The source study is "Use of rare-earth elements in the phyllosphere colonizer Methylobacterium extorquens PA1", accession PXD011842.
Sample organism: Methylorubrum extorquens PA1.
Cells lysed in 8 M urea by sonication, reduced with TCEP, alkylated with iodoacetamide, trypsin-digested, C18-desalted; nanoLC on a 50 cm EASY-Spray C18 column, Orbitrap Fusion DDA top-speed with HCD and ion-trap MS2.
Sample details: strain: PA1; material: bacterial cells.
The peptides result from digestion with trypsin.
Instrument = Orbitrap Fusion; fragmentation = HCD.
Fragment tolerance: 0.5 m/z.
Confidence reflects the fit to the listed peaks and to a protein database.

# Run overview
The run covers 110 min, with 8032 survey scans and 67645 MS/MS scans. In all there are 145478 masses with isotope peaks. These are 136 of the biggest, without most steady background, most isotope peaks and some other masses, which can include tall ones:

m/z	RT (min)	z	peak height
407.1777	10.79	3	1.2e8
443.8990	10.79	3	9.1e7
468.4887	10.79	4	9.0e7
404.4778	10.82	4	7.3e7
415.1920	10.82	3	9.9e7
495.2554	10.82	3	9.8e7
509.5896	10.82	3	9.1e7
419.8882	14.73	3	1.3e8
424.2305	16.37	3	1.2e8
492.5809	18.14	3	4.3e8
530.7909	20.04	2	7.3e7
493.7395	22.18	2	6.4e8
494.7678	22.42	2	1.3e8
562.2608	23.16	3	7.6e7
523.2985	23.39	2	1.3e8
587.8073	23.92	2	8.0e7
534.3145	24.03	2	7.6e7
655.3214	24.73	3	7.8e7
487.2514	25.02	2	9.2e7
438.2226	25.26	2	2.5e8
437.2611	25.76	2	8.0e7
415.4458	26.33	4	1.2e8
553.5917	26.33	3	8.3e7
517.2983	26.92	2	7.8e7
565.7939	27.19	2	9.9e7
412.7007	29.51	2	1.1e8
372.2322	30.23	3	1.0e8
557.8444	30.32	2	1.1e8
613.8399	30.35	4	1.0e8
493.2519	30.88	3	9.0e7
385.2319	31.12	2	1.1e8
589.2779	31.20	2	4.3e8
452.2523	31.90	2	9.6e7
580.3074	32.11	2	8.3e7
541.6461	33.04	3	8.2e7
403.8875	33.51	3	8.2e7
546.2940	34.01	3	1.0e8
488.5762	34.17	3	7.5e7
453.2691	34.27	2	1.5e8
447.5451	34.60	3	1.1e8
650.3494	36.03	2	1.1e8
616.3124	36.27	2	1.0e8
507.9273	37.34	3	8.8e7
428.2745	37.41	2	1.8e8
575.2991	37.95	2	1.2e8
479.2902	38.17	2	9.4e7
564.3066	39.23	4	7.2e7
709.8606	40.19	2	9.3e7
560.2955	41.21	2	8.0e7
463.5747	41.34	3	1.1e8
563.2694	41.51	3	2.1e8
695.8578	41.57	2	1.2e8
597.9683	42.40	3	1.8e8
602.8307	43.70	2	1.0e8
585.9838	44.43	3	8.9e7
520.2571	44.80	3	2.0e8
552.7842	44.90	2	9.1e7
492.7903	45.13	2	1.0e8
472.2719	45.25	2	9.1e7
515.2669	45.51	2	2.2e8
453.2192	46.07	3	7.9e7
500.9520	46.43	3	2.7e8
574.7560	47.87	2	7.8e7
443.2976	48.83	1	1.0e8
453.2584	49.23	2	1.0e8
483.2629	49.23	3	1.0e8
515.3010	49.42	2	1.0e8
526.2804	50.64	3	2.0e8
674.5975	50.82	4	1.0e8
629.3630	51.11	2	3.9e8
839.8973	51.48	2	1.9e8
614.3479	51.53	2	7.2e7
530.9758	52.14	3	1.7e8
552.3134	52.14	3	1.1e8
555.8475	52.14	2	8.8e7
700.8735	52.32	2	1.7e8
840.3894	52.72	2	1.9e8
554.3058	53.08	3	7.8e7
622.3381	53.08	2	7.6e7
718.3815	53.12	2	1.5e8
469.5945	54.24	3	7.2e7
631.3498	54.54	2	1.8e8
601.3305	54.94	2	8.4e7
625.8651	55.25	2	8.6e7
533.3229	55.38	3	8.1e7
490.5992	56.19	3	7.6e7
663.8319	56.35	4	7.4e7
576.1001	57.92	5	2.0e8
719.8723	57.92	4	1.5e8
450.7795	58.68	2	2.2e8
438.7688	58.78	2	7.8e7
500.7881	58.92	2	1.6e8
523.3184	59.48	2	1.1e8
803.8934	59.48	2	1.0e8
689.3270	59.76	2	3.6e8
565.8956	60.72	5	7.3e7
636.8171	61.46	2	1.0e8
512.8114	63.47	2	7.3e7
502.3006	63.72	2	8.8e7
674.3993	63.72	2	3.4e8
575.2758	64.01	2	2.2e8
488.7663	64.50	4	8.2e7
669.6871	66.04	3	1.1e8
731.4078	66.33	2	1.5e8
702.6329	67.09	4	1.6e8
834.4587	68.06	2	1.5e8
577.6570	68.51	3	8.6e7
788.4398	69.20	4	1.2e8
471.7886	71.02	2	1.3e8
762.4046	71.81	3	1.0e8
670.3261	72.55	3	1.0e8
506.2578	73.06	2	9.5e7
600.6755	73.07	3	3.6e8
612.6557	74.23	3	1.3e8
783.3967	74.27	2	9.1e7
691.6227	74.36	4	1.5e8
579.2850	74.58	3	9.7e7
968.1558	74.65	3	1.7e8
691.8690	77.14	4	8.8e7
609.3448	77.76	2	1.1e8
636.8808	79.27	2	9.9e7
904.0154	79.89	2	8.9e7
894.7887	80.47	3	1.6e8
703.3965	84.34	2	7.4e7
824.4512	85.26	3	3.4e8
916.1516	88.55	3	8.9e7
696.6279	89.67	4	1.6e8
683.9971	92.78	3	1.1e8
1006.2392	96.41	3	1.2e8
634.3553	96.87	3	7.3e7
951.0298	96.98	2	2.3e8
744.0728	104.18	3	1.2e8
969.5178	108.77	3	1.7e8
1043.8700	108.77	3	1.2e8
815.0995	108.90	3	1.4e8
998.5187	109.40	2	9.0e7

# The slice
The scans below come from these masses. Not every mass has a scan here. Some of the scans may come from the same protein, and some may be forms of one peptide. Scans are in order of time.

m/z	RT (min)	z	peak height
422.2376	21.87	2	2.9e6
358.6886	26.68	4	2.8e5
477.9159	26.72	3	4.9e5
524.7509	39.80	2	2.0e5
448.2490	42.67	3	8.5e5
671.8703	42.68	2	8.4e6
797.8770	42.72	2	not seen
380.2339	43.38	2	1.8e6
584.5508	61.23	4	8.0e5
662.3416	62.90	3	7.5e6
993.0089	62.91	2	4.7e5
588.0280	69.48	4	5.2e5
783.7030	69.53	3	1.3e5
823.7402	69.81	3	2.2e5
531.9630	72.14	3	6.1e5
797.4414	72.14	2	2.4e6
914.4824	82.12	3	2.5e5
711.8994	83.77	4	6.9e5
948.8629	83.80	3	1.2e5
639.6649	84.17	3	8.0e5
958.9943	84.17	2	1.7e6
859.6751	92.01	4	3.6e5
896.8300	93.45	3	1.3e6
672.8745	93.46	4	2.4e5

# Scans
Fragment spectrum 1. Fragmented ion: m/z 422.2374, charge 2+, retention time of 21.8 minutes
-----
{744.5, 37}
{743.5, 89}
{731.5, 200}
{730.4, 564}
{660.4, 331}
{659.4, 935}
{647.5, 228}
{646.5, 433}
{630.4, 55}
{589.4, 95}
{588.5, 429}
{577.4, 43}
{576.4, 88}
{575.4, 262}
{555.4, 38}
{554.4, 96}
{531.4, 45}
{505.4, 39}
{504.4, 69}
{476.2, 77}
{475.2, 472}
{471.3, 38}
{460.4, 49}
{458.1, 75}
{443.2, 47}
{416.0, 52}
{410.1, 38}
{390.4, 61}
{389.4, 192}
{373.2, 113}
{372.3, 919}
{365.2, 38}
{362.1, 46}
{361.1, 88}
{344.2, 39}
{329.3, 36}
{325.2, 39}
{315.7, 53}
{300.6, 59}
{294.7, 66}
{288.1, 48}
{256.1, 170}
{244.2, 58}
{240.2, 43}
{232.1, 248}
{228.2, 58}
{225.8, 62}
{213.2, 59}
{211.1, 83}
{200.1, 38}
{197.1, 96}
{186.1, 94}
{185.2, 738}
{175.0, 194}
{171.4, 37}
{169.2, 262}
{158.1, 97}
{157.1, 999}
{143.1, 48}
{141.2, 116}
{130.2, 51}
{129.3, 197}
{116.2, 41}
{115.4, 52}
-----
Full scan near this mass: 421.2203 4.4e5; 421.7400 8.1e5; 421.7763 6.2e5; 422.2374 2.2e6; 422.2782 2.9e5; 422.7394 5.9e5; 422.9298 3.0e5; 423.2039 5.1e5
Top hit: IAALNEGR (prob. 99%)
Fragment annotation: 157.1 = a2, 659.4 = y6, 185.2 = b2, 730.4 = y7, 475.2 = y4, 588.5 = y5, 660.4 = y6 iso1, 232.1 = y2, 731.5 = y7 iso1, 175.0 = y1, 256.1 = b3, 589.4 = y5 iso1, 361.1 = y3, 476.2 = y4 iso1, 458.1 = y4-NH3, 228.2 = a3, 344.2 = y3-NH3

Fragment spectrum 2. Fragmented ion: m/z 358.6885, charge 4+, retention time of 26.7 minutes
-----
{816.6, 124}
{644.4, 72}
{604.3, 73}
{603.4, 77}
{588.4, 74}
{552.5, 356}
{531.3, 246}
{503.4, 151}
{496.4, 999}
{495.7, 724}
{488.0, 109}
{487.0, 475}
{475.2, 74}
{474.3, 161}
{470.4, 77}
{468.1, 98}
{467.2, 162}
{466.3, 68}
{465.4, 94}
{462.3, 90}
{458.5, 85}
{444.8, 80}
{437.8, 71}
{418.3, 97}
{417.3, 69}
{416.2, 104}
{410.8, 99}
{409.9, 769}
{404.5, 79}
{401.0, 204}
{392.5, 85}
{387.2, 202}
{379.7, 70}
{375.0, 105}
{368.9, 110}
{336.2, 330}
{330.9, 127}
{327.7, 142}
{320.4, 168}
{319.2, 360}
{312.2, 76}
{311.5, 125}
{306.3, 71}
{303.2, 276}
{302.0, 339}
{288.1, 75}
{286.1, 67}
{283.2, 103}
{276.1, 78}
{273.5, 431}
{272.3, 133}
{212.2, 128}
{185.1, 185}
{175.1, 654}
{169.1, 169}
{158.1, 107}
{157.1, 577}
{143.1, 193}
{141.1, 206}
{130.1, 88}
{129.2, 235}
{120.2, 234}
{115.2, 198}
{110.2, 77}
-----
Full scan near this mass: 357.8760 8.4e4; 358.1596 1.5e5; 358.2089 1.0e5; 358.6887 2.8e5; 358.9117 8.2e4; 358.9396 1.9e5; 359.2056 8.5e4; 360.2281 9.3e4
Top hit: EGAAIGDFKRPDR (prob. 99%)
Fragment annotation: 409.9 = y6^2, 495.7 = y8^2, 175.1 = y1, 157.1 = y1-H2O, 273.5 = y6^3, 552.5 = y9^2, 336.2 = y5^2, 120.2 = immonium F, 387.2 = y3, 169.1 = b2-H2O, 467.2 = y7^2, 416.2 = y11^3, 392.5 = y10^3

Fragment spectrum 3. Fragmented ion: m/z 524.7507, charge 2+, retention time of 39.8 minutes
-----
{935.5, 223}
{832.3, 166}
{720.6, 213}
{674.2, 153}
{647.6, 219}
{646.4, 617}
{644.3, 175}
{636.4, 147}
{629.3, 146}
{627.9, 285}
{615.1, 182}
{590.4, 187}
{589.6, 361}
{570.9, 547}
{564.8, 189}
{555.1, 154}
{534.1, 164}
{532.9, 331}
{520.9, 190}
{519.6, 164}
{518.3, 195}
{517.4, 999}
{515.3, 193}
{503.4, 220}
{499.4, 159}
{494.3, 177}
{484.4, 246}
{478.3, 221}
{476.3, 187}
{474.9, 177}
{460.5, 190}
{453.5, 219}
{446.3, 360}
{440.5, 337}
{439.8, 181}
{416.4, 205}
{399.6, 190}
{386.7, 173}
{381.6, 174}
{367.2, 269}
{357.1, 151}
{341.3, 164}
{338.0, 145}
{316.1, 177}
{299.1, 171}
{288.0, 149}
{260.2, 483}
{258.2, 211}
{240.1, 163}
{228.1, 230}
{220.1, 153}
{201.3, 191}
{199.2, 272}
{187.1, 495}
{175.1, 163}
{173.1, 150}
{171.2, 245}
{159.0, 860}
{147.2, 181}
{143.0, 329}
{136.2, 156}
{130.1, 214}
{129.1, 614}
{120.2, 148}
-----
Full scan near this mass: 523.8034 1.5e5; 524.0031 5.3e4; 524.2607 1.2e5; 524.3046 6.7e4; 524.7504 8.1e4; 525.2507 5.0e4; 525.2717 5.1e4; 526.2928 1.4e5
Top hit: ESWEGAELK (prob. 99%)
Fragment annotation: 517.4 = y5, 159.0 = immonium W, 646.4 = y6, 129.1 = y1-H2O, 260.2 = y2, 199.2 = b2-H2O, 647.6 = y6 iso1, 518.3 = y5 iso1, 460.5 = y4 or y8^2, 147.2 = y1, 832.3 = y7

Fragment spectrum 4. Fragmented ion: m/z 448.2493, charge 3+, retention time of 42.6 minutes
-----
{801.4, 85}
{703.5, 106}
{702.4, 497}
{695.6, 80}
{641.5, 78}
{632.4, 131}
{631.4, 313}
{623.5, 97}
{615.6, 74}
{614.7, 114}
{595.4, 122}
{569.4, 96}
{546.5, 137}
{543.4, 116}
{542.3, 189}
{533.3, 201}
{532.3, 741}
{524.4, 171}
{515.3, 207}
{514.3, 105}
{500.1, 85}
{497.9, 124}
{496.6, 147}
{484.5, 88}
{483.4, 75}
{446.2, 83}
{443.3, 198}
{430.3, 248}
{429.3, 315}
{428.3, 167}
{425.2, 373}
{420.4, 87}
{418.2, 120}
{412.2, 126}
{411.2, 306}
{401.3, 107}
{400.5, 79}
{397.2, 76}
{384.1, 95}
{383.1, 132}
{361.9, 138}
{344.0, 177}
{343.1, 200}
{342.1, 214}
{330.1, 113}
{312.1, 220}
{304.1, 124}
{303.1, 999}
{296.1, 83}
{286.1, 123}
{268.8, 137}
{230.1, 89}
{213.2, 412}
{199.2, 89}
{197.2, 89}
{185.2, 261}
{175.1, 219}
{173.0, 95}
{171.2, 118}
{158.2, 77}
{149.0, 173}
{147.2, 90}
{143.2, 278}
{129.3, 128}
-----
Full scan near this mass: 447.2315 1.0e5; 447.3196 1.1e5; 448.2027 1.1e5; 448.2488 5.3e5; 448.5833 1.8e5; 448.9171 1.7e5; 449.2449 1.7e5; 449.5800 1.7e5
Top hit: IVETVVAVNDQR (prob. 99%)
Fragment annotation: 303.1 = y2, 532.3 = y4, 702.4 = y6, 213.2 = b2, 425.2 = b4-H2O, 631.4 = y5, 185.2 = a2, 175.1 = y1, 342.1 = b3, 533.3 = y4 iso1, 443.3 = b4, 542.3 = b5, 524.4 = b5-H2O, 632.4 = y5 iso1, 286.1 = y2-NH3, 418.2 = y3, 401.3 = y7^2 or y3-NH3, 703.5 = y6 iso1, 514.3 = y4-H2O or a5, 801.4 = y7, 641.5 = b6, 158.2 = y1-NH3, 397.2 = b8-H2O^2

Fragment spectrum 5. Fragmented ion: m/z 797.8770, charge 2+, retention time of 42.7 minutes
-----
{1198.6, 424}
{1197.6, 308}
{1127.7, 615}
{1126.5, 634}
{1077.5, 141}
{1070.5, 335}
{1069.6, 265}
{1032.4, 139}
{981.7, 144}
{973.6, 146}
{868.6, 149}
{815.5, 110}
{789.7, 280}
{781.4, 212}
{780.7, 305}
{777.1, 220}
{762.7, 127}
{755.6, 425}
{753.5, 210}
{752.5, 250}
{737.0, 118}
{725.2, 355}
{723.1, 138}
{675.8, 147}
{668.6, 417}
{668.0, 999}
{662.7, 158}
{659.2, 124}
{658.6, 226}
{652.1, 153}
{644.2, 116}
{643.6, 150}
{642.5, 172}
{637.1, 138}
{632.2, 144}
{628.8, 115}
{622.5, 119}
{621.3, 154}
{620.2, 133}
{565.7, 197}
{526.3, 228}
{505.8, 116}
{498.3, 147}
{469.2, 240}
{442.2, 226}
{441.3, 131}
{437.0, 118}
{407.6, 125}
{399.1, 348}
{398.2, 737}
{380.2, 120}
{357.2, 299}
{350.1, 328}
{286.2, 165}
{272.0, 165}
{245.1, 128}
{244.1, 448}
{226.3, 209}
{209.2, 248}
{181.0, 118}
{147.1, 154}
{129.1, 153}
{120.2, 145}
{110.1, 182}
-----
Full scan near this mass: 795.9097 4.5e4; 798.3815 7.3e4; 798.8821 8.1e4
Top hit: FLHAGPGYGGSC(cam)FPK (prob. 99%)
Fragment annotation: 668.0 = y13^2, 398.2 = b3, 1126.5 = y11, 244.1 = y2, 1197.6 = y12, 1069.6 = y10, 752.5 = y7, 469.2 = b4, 526.3 = b5, 110.1 = immonium H, 147.1 = y1, 621.3 = y5-NH3, 129.1 = y1-H2O, 498.3 = a5, 620.2 = y5-H2O, 441.3 = a4, 380.2 = b3-H2O

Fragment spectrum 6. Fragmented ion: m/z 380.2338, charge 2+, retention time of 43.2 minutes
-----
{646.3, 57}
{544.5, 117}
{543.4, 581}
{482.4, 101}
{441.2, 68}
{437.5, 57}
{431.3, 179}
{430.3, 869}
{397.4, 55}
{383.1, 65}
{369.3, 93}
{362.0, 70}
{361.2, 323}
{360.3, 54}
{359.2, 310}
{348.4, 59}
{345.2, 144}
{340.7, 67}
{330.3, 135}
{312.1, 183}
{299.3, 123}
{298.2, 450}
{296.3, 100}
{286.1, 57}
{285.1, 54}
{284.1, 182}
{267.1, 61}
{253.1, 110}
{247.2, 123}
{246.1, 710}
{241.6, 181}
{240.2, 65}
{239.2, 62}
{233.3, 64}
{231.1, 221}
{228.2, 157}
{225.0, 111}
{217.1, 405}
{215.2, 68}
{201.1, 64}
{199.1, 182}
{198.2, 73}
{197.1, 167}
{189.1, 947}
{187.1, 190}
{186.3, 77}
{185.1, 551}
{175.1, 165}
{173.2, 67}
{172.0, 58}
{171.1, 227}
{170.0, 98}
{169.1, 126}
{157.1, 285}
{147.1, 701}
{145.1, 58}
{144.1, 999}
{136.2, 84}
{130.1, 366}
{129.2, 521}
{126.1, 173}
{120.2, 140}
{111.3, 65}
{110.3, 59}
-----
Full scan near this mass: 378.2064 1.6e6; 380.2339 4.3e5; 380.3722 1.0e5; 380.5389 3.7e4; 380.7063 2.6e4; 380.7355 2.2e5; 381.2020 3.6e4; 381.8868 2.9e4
Top hit: DTLALVK (prob. 85%)
Fragment annotation: 189.1 = a2, 430.3 = y4, 246.1 = y2, 147.1 = y1, 543.4 = y5, 217.1 = b2, 359.2 = y3, 312.1 = b3-H2O, 199.1 = b2-H2O, 431.3 = y4 iso1, 228.2 = y2-H2O, 544.5 = y5 iso1, 383.1 = b4-H2O, 360.3 = y3 iso1

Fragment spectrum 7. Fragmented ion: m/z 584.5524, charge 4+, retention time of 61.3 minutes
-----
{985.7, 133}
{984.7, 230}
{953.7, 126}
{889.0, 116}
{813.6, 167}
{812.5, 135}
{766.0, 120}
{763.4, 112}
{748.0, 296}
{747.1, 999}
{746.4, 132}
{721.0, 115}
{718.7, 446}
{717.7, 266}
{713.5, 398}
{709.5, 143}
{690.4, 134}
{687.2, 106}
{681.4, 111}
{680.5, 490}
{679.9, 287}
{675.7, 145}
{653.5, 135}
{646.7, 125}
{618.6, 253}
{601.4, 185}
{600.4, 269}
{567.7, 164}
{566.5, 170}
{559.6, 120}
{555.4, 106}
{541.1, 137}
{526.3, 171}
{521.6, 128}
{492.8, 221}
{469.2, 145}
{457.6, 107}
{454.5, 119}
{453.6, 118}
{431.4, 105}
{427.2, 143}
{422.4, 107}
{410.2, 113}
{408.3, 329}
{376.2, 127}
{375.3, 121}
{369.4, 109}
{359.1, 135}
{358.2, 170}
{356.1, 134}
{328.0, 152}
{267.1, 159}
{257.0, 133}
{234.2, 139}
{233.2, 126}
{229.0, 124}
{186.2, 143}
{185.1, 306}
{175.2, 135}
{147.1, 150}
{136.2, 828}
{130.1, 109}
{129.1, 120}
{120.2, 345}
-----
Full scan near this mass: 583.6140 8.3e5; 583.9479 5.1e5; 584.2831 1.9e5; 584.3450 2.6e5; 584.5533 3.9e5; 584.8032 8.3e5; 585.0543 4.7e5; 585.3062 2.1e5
Compared with scan 5, this peptide measures about 740.44 Da heavier. The peaks in common include scan 5's b4, b5 and y1. Moved by the same mass: that scan's y2 to 984.7 (y9 here).
Top hit: FLHAGPGYGGSC(cam)FPKDTLALVK (prob. 99%)
Fragment annotation: 747.1 = y14^2, 136.2 = immonium Y, 680.5 = b7, 718.7 = y13^2, 120.2 = immonium F, 984.7 = y9, 526.3 = b5, 147.1 = y1, 469.2 = b4, 985.7 = y9 iso1, 233.2 = a2, 953.7 = b18^2, 129.1 = y1-H2O, 681.4 = b7 iso1, 422.4 = b8^2

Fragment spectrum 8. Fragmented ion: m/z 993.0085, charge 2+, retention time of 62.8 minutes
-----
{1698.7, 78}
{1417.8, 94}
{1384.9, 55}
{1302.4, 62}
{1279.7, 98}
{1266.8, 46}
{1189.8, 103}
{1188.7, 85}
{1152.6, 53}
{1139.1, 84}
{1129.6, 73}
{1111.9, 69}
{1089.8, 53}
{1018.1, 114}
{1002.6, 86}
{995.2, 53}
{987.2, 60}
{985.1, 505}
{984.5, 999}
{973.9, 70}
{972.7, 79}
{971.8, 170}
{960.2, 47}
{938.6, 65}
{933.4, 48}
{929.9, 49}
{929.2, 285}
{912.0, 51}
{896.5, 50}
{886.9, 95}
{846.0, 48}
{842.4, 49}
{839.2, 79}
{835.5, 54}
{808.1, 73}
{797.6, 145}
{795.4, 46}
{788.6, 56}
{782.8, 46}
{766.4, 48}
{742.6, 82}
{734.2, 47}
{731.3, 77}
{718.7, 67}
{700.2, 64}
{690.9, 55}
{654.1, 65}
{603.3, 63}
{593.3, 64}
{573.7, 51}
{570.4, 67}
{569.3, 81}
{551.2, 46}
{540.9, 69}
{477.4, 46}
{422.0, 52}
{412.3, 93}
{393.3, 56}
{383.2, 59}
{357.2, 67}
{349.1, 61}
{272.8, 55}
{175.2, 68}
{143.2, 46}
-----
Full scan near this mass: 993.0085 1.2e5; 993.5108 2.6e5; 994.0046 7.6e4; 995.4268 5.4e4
Top hit: EARPDIDVGVASNPEFLR (prob. 90%)
Fragment annotation: 984.5 = precursor-H2O^2, 797.6 = b7, 1188.7 = y11, 569.3 = b5, 175.2 = y1, 357.2 = b3, 1089.8 = y10, 896.5 = b8, 933.4 = y8, 766.4 = y14^2, 551.2 = b5-H2O

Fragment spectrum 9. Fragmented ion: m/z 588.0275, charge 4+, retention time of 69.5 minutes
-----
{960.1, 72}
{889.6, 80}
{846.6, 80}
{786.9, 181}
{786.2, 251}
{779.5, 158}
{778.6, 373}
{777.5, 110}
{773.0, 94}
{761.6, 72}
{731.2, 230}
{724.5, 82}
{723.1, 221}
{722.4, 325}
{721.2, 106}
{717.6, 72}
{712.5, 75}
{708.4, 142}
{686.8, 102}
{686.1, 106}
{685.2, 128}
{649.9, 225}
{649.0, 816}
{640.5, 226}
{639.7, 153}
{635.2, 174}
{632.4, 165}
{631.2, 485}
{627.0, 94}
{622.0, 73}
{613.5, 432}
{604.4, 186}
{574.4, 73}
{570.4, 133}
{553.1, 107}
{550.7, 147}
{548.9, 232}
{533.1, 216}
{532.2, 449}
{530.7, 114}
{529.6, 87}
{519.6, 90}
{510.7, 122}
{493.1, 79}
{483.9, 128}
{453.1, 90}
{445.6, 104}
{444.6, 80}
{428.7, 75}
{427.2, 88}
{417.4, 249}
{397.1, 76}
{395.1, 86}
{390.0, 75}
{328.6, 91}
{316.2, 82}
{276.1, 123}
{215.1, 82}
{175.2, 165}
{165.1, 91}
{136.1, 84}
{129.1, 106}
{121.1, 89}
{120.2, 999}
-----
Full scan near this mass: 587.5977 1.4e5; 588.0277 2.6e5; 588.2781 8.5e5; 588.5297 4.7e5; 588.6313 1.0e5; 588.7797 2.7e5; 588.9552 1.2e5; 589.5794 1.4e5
Top hit: EAHGPGERDEFAFQFVDLER (prob. 99%)
Fragment annotation: 120.2 = immonium F, 649.0 = b12^2, 631.2 = y5, 532.2 = y4, 613.5 = b11^2, 778.6 = y6, 722.4 = b13^2, 786.2 = b14^2, 417.4 = y3, 604.4 = b11-H2O^2, 632.4 = y5 iso1, 175.2 = y1, 779.5 = y6 iso1, 530.7 = b10-H2O^2, 777.5 = b14-H2O^2, 395.1 = b4, 316.2 = y5^2, 889.6 = y7-NH3, 390.0 = y6^2

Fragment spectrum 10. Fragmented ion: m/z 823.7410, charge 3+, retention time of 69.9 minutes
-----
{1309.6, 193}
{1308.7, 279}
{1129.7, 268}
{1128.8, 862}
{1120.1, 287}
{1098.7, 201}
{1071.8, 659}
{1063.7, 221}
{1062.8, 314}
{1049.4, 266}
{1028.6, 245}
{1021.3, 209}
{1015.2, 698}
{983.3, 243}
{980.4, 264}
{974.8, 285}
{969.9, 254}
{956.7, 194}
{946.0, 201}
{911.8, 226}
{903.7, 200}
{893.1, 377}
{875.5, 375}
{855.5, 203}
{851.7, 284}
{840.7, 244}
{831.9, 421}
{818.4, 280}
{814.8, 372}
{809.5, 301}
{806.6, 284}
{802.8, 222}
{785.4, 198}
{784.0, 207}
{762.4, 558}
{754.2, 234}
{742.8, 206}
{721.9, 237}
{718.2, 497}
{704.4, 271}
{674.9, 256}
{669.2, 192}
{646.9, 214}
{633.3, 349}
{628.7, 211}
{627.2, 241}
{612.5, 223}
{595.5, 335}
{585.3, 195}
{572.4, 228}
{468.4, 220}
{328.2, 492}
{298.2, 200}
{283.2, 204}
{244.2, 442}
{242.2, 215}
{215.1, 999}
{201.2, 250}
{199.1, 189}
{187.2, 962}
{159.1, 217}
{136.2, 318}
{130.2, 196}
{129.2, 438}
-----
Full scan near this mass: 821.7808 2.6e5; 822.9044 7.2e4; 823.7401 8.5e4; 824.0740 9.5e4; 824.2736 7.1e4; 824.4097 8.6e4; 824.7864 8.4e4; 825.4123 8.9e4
Top hit: unknown

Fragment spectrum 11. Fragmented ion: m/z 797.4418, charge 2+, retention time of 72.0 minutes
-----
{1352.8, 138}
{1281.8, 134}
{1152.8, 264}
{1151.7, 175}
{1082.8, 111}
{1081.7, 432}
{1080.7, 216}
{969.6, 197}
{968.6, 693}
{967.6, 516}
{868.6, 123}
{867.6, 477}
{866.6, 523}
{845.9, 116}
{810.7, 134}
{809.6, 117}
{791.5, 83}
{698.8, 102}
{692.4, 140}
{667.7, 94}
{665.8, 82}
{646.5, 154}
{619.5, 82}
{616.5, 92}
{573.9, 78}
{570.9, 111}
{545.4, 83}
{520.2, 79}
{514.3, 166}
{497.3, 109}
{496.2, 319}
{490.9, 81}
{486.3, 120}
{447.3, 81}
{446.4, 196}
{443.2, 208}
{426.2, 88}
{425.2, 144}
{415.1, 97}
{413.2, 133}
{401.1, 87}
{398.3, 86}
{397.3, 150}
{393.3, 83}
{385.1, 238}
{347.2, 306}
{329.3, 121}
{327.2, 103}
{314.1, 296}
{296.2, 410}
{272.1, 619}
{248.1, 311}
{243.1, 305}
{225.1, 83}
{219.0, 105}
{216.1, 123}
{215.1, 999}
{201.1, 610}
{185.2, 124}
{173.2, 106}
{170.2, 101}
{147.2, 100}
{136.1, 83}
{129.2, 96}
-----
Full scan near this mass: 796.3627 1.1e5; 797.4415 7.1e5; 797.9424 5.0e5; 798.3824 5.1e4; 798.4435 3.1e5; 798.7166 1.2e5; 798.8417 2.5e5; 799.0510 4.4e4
Top hit: EIAEALTGYTVVVTK (prob. 99%)
Fragment annotation: 215.1 = a2, 866.6 = y8, 967.6 = y9, 296.2 = b3-H2O, 496.2 = b5-H2O, 248.1 = y2, 347.2 = y3, 243.1 = b2, 314.1 = b3, 1080.7 = y10, 443.2 = b4, 446.4 = y4, 1151.7 = y11, 514.3 = b5, 646.5 = y6, 425.2 = b4-H2O, 329.3 = y3-H2O, 486.3 = a5, 809.6 = y7, 497.3 = b5-H2O iso1, 147.2 = y1, 415.1 = a4, 129.2 = y1-H2O, 136.1 = immonium Y, 791.5 = y7-H2O, 545.4 = y5, 225.1 = b2-H2O, 447.3 = y4 iso1

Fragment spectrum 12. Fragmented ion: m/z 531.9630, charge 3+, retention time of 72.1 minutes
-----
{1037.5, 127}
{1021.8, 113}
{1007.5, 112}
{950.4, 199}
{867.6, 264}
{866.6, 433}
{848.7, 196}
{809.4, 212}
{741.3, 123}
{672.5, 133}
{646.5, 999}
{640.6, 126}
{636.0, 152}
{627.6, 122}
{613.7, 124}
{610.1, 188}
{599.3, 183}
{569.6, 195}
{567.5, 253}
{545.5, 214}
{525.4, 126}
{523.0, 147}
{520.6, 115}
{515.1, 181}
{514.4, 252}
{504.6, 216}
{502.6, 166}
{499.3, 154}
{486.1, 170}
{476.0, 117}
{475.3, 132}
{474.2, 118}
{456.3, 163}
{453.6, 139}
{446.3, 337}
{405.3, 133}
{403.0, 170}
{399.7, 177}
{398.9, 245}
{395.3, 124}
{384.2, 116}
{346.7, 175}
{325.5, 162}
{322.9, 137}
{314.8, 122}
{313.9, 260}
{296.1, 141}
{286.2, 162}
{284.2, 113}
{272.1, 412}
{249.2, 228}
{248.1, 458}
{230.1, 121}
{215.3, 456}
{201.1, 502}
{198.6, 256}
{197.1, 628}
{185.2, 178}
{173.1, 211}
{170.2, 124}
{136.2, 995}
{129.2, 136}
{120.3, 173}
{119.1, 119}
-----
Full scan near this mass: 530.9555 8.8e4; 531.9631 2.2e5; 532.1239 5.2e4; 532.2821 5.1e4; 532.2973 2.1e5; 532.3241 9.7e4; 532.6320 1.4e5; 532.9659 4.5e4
Same neutral mass as scan 11, in a different charge state and at about the same time. The peaks in common include scan 11's b5, y2, y4, y5, y6, y7 and y8.
Top hit: EIAEALTGYTVVVTK (prob. 98%)
Fragment annotation: 646.5 = y6, 136.2 = immonium Y, 248.1 = y2, 215.3 = a2, 866.6 = y8, 446.3 = y4, 867.6 = y8 iso1, 514.4 = b5, 545.5 = y5, 809.4 = y7, 286.2 = a3, 296.1 = b3-H2O, 129.2 = y1-H2O, 405.3 = y7^2, 525.4 = b10^2

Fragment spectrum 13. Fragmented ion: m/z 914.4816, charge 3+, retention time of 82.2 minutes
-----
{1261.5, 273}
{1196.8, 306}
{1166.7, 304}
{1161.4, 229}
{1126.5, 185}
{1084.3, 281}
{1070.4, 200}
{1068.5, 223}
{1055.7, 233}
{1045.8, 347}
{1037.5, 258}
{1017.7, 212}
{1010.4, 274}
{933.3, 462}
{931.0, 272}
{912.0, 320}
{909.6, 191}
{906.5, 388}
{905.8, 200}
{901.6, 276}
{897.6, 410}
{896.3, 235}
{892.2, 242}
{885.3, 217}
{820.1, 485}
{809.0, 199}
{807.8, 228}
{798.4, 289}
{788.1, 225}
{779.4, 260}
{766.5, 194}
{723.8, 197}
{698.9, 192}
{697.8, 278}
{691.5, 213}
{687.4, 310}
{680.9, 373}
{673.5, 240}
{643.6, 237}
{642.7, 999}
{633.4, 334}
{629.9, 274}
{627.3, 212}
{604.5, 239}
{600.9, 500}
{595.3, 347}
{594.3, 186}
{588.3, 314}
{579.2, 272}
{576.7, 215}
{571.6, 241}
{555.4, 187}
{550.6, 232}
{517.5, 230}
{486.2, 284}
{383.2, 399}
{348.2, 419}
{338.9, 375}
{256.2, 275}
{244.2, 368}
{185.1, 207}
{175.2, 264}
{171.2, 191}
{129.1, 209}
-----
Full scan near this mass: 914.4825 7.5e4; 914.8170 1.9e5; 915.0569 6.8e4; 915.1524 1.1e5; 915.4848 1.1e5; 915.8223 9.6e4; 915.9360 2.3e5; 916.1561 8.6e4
Relative to scan 1, the neutral mass is about 1897.96 Da heavier. Shared peaks include that scan's b2, b3 and y1.
Top hit: IAALNEGRMPIYEPGLDTLVAENVR (prob. 90%)
Fragment annotation: 642.7 = y12^2, 595.3 = b6-NH3, 912.0 = b17-H2O^2, 588.3 = y5, 687.4 = y6, 1166.7 = b11, 901.6 = y8, 256.2 = b3, 175.2 = y1, 779.4 = y14-H2O^2, 1037.5 = y18^2, 1068.5 = b20-H2O^2, 185.1 = b2, 594.3 = b6-H2O or y11^2

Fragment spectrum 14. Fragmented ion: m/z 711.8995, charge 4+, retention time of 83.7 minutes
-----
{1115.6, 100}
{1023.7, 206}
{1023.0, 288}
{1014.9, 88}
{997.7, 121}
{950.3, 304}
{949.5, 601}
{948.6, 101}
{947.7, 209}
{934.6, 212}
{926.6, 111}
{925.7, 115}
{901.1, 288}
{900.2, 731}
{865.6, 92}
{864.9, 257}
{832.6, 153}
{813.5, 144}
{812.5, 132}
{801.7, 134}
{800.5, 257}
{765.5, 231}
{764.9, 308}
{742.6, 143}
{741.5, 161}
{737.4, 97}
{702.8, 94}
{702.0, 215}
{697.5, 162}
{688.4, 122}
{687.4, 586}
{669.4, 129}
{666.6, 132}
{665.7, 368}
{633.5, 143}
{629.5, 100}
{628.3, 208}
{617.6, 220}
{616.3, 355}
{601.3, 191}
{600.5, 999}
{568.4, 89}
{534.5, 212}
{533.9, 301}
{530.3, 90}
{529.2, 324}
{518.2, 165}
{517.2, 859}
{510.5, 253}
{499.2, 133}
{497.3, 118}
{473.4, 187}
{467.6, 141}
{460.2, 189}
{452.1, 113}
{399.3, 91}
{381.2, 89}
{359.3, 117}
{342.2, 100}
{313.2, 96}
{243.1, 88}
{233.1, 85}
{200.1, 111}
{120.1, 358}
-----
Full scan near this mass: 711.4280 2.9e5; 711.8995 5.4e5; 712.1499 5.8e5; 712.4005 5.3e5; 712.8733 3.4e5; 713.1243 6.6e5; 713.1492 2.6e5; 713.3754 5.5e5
Top hit: RLTFSTDLKPAVAQAQAVFIAVGTPSR (prob. 99%)
Fragment annotation: 600.5 = b17^3, 517.2 = y5, 900.2 = b17^2, 949.5 = b18^2, 687.4 = y7, 665.7 = b12^2, 120.1 = immonium F, 616.3 = y6, 764.9 = b14^2, 1023.0 = b19^2, 800.5 = y8, 864.9 = b16^2, 510.5 = b14^3, 934.6 = b8, 947.7 = y9, 460.2 = y4, 801.7 = y8 iso1, 669.4 = y7-H2O, 359.3 = y3, 948.6 = y9 iso1, 342.2 = y3-NH3, 1115.6 = b21^2

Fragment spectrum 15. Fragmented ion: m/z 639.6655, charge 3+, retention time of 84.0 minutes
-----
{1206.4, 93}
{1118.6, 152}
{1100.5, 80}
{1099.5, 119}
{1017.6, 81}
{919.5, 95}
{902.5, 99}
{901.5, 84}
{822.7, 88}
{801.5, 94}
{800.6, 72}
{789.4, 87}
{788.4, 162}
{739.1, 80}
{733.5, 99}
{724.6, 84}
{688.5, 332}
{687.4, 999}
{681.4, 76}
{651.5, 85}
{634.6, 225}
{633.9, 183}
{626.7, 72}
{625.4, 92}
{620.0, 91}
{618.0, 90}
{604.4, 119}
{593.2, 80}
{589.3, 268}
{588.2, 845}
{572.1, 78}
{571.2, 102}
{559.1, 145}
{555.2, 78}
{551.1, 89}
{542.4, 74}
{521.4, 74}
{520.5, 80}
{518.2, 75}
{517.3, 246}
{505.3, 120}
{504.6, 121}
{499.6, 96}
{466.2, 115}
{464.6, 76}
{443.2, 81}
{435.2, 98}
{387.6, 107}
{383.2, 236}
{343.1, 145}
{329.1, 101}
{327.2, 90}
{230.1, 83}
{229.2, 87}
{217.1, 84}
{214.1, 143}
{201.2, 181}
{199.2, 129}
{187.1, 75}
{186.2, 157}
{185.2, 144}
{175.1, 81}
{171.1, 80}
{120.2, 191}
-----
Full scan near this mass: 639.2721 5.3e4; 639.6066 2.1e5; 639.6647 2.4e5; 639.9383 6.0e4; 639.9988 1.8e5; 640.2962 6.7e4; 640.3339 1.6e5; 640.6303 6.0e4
Compared with scan 13, the neutral mass is about 824.45 Da lighter. Recurring here: that scan's y1, y5 and y6.
Top hit: MPIYEPGLDTLVAENVR (prob. 99%)
Fragment annotation: 687.4 = y6, 588.2 = y5, 688.5 = y6 iso1, 589.3 = y5 iso1, 517.3 = y4, 201.2 = a2, 788.4 = b7 or y14^2, 1099.5 = b10-H2O, 822.7 = b15^2, 229.2 = b2, 901.5 = y8 or b8, 175.1 = y1, 1100.5 = b10-H2O iso1, 518.2 = y4 iso1, 800.6 = y7

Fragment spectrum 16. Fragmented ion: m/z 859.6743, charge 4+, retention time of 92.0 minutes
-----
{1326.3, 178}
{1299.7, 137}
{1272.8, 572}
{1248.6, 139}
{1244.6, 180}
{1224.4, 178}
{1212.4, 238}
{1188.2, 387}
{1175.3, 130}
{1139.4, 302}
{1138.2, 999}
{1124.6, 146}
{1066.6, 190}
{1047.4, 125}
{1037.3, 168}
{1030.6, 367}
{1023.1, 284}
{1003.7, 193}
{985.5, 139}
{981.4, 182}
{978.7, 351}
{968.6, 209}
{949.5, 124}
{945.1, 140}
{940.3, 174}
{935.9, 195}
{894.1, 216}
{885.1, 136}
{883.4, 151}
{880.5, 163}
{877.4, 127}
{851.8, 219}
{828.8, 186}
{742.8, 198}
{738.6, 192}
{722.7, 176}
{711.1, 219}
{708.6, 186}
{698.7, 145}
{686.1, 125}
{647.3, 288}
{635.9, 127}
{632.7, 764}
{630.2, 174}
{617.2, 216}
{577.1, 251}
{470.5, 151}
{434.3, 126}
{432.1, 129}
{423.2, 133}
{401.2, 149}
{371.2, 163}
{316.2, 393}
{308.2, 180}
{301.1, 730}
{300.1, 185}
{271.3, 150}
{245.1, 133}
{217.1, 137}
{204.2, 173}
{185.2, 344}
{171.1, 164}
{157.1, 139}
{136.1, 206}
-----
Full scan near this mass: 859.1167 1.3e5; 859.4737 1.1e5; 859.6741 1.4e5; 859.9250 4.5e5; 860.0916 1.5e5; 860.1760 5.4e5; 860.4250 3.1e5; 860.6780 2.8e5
Top hit: IAMIGSGYVGLVSGAC(cam)LADFGHEVVC(cam)IDKDPGK (prob. 90%)
Fragment annotation: 1138.2 = y21^2, 301.1 = y3, 1272.8 = y24^2, 316.2 = b3, 1030.6 = y18^2, 185.2 = b2, 894.1 = y16^2, 136.1 = immonium Y, 630.2 = b7, 204.2 = y2, 401.2 = a4, 1248.6 = b13, 949.5 = b10

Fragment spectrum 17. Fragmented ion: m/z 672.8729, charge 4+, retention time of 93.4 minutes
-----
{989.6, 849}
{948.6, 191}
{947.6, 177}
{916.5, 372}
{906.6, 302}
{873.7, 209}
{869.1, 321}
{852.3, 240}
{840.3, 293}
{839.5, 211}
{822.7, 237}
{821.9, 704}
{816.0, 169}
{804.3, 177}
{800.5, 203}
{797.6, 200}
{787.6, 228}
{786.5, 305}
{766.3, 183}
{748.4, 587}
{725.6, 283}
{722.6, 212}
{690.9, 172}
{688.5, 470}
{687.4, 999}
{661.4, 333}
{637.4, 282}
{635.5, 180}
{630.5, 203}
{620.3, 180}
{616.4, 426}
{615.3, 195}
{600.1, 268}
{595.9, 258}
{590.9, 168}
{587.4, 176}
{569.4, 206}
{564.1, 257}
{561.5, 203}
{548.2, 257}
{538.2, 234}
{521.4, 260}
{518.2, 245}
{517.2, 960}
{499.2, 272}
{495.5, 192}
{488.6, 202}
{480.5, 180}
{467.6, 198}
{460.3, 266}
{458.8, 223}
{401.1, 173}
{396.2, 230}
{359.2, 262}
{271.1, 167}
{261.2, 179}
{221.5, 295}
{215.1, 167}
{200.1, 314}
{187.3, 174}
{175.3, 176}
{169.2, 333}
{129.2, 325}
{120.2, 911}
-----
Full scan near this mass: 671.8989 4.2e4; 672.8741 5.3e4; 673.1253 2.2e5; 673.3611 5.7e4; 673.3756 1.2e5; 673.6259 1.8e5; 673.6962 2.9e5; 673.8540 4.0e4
Relative to scan 14, the neutral mass is about 156.11 Da lighter. The peaks in common include scan 14's y3, y4, y5, y6, y7, y8 and y9. Moved by the same mass, divided by the ion's charge: scan 14's b12^2 to 587.4 (b11^2 here), b16^2 to 786.5 (b15^2 here), b17^2 to 821.9 (b16^2 here).
Top hit: LTFSTDLKPAVAQAQAVFIAVGTPSR (prob. 99%)
Fragment annotation: 687.4 = y7, 517.2 = y5, 120.2 = immonium F, 821.9 = b16^2, 688.5 = y7 iso1, 616.4 = y6, 786.5 = b15^2, 906.6 = b8, 499.2 = y5-H2O, 460.3 = y4, 359.2 = y3, 518.2 = y5 iso1, 722.6 = b14^2, 800.5 = y8, 947.6 = y9, 175.3 = y1, 587.4 = b11^2, 215.1 = b2

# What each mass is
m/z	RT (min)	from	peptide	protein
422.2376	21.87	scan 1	IAALNEGR	UDP-glucose 6-dehydrogenase (A0A1S1P0E5)
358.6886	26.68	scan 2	EGAAIGDFKRPDR	a variant or close relative of UDP-glucose 6-dehydrogenase (A0A1S1P0E5)
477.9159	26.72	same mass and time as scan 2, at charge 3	EGAAIGDFKRPDR	a variant or close relative of UDP-glucose 6-dehydrogenase (A0A1S1P0E5)
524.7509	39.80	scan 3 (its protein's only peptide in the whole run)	ESWEGAELK	Blue-light-activated histidine kinase (A0A2N9AT74) (rests on one peptide)
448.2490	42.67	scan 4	IVETVVAVNDQR	UDP-glucose 6-dehydrogenase (A0A1S1P0E5)
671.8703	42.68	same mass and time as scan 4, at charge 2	IVETVVAVNDQR	UDP-glucose 6-dehydrogenase (A0A1S1P0E5)
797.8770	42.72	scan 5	FLHAGPGYGGSC(cam)FPK	UDP-glucose 6-dehydrogenase (A0A1S1P0E5)
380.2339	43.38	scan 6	DTLALVK	UDP-glucose 6-dehydrogenase (A0A1S1P0E5)
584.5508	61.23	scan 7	FLHAGPGYGGSC(cam)FPKDTLALVK	UDP-glucose 6-dehydrogenase (A0A1S1P0E5)
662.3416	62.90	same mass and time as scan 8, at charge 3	EARPDIDVGVASNPEFLR	UDP-glucose 6-dehydrogenase (A0A1S1P0E5)
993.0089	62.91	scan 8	EARPDIDVGVASNPEFLR	UDP-glucose 6-dehydrogenase (A0A1S1P0E5)
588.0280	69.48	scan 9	EAHGPGERDEFAFQFVDLER	dfrA
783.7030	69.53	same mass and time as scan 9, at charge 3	EAHGPGERDEFAFQFVDLER	dfrA
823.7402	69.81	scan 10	unassigned	-
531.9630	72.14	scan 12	EIAEALTGYTVVVTK	UDP-glucose 6-dehydrogenase (A0A1S1P0E5)
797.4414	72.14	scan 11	EIAEALTGYTVVVTK	UDP-glucose 6-dehydrogenase (A0A1S1P0E5)
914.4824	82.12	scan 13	IAALNEGRMPIYEPGLDTLVAENVR	a variant or close relative of UDP-glucose 6-dehydrogenase (A0A1S1P0E5)
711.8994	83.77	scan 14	RLTFSTDLKPAVAQAQAVFIAVGTPSR	UDP-glucose 6-dehydrogenase (A0A1S1P0E5)
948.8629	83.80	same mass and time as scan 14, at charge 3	RLTFSTDLKPAVAQAQAVFIAVGTPSR	UDP-glucose 6-dehydrogenase (A0A1S1P0E5)
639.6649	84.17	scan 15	MPIYEPGLDTLVAENVR	a variant or close relative of UDP-glucose 6-dehydrogenase (A0A1S1P0E5)
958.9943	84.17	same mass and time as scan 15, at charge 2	MPIYEPGLDTLVAENVR	a variant or close relative of UDP-glucose 6-dehydrogenase (A0A1S1P0E5)
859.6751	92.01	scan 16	IAMIGSGYVGLVSGAC(cam)LADFGHEVVC(cam)IDKDPGK	UDP-glucose 6-dehydrogenase (A0A1S1P0E5)
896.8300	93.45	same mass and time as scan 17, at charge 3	LTFSTDLKPAVAQAQAVFIAVGTPSR	UDP-glucose 6-dehydrogenase (A0A1S1P0E5)
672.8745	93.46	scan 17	LTFSTDLKPAVAQAQAVFIAVGTPSR	UDP-glucose 6-dehydrogenase (A0A1S1P0E5)

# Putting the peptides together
- Scans 1, 2, 4, 5, 6, 7, 8, 11, 12, 13, 14, 15, 16 and 17: 13 peptides of UDP-glucose 6-dehydrogenase (BK022_24125, A0A1S1P0E5, Methylorubrum extorquens) or of its close relatives.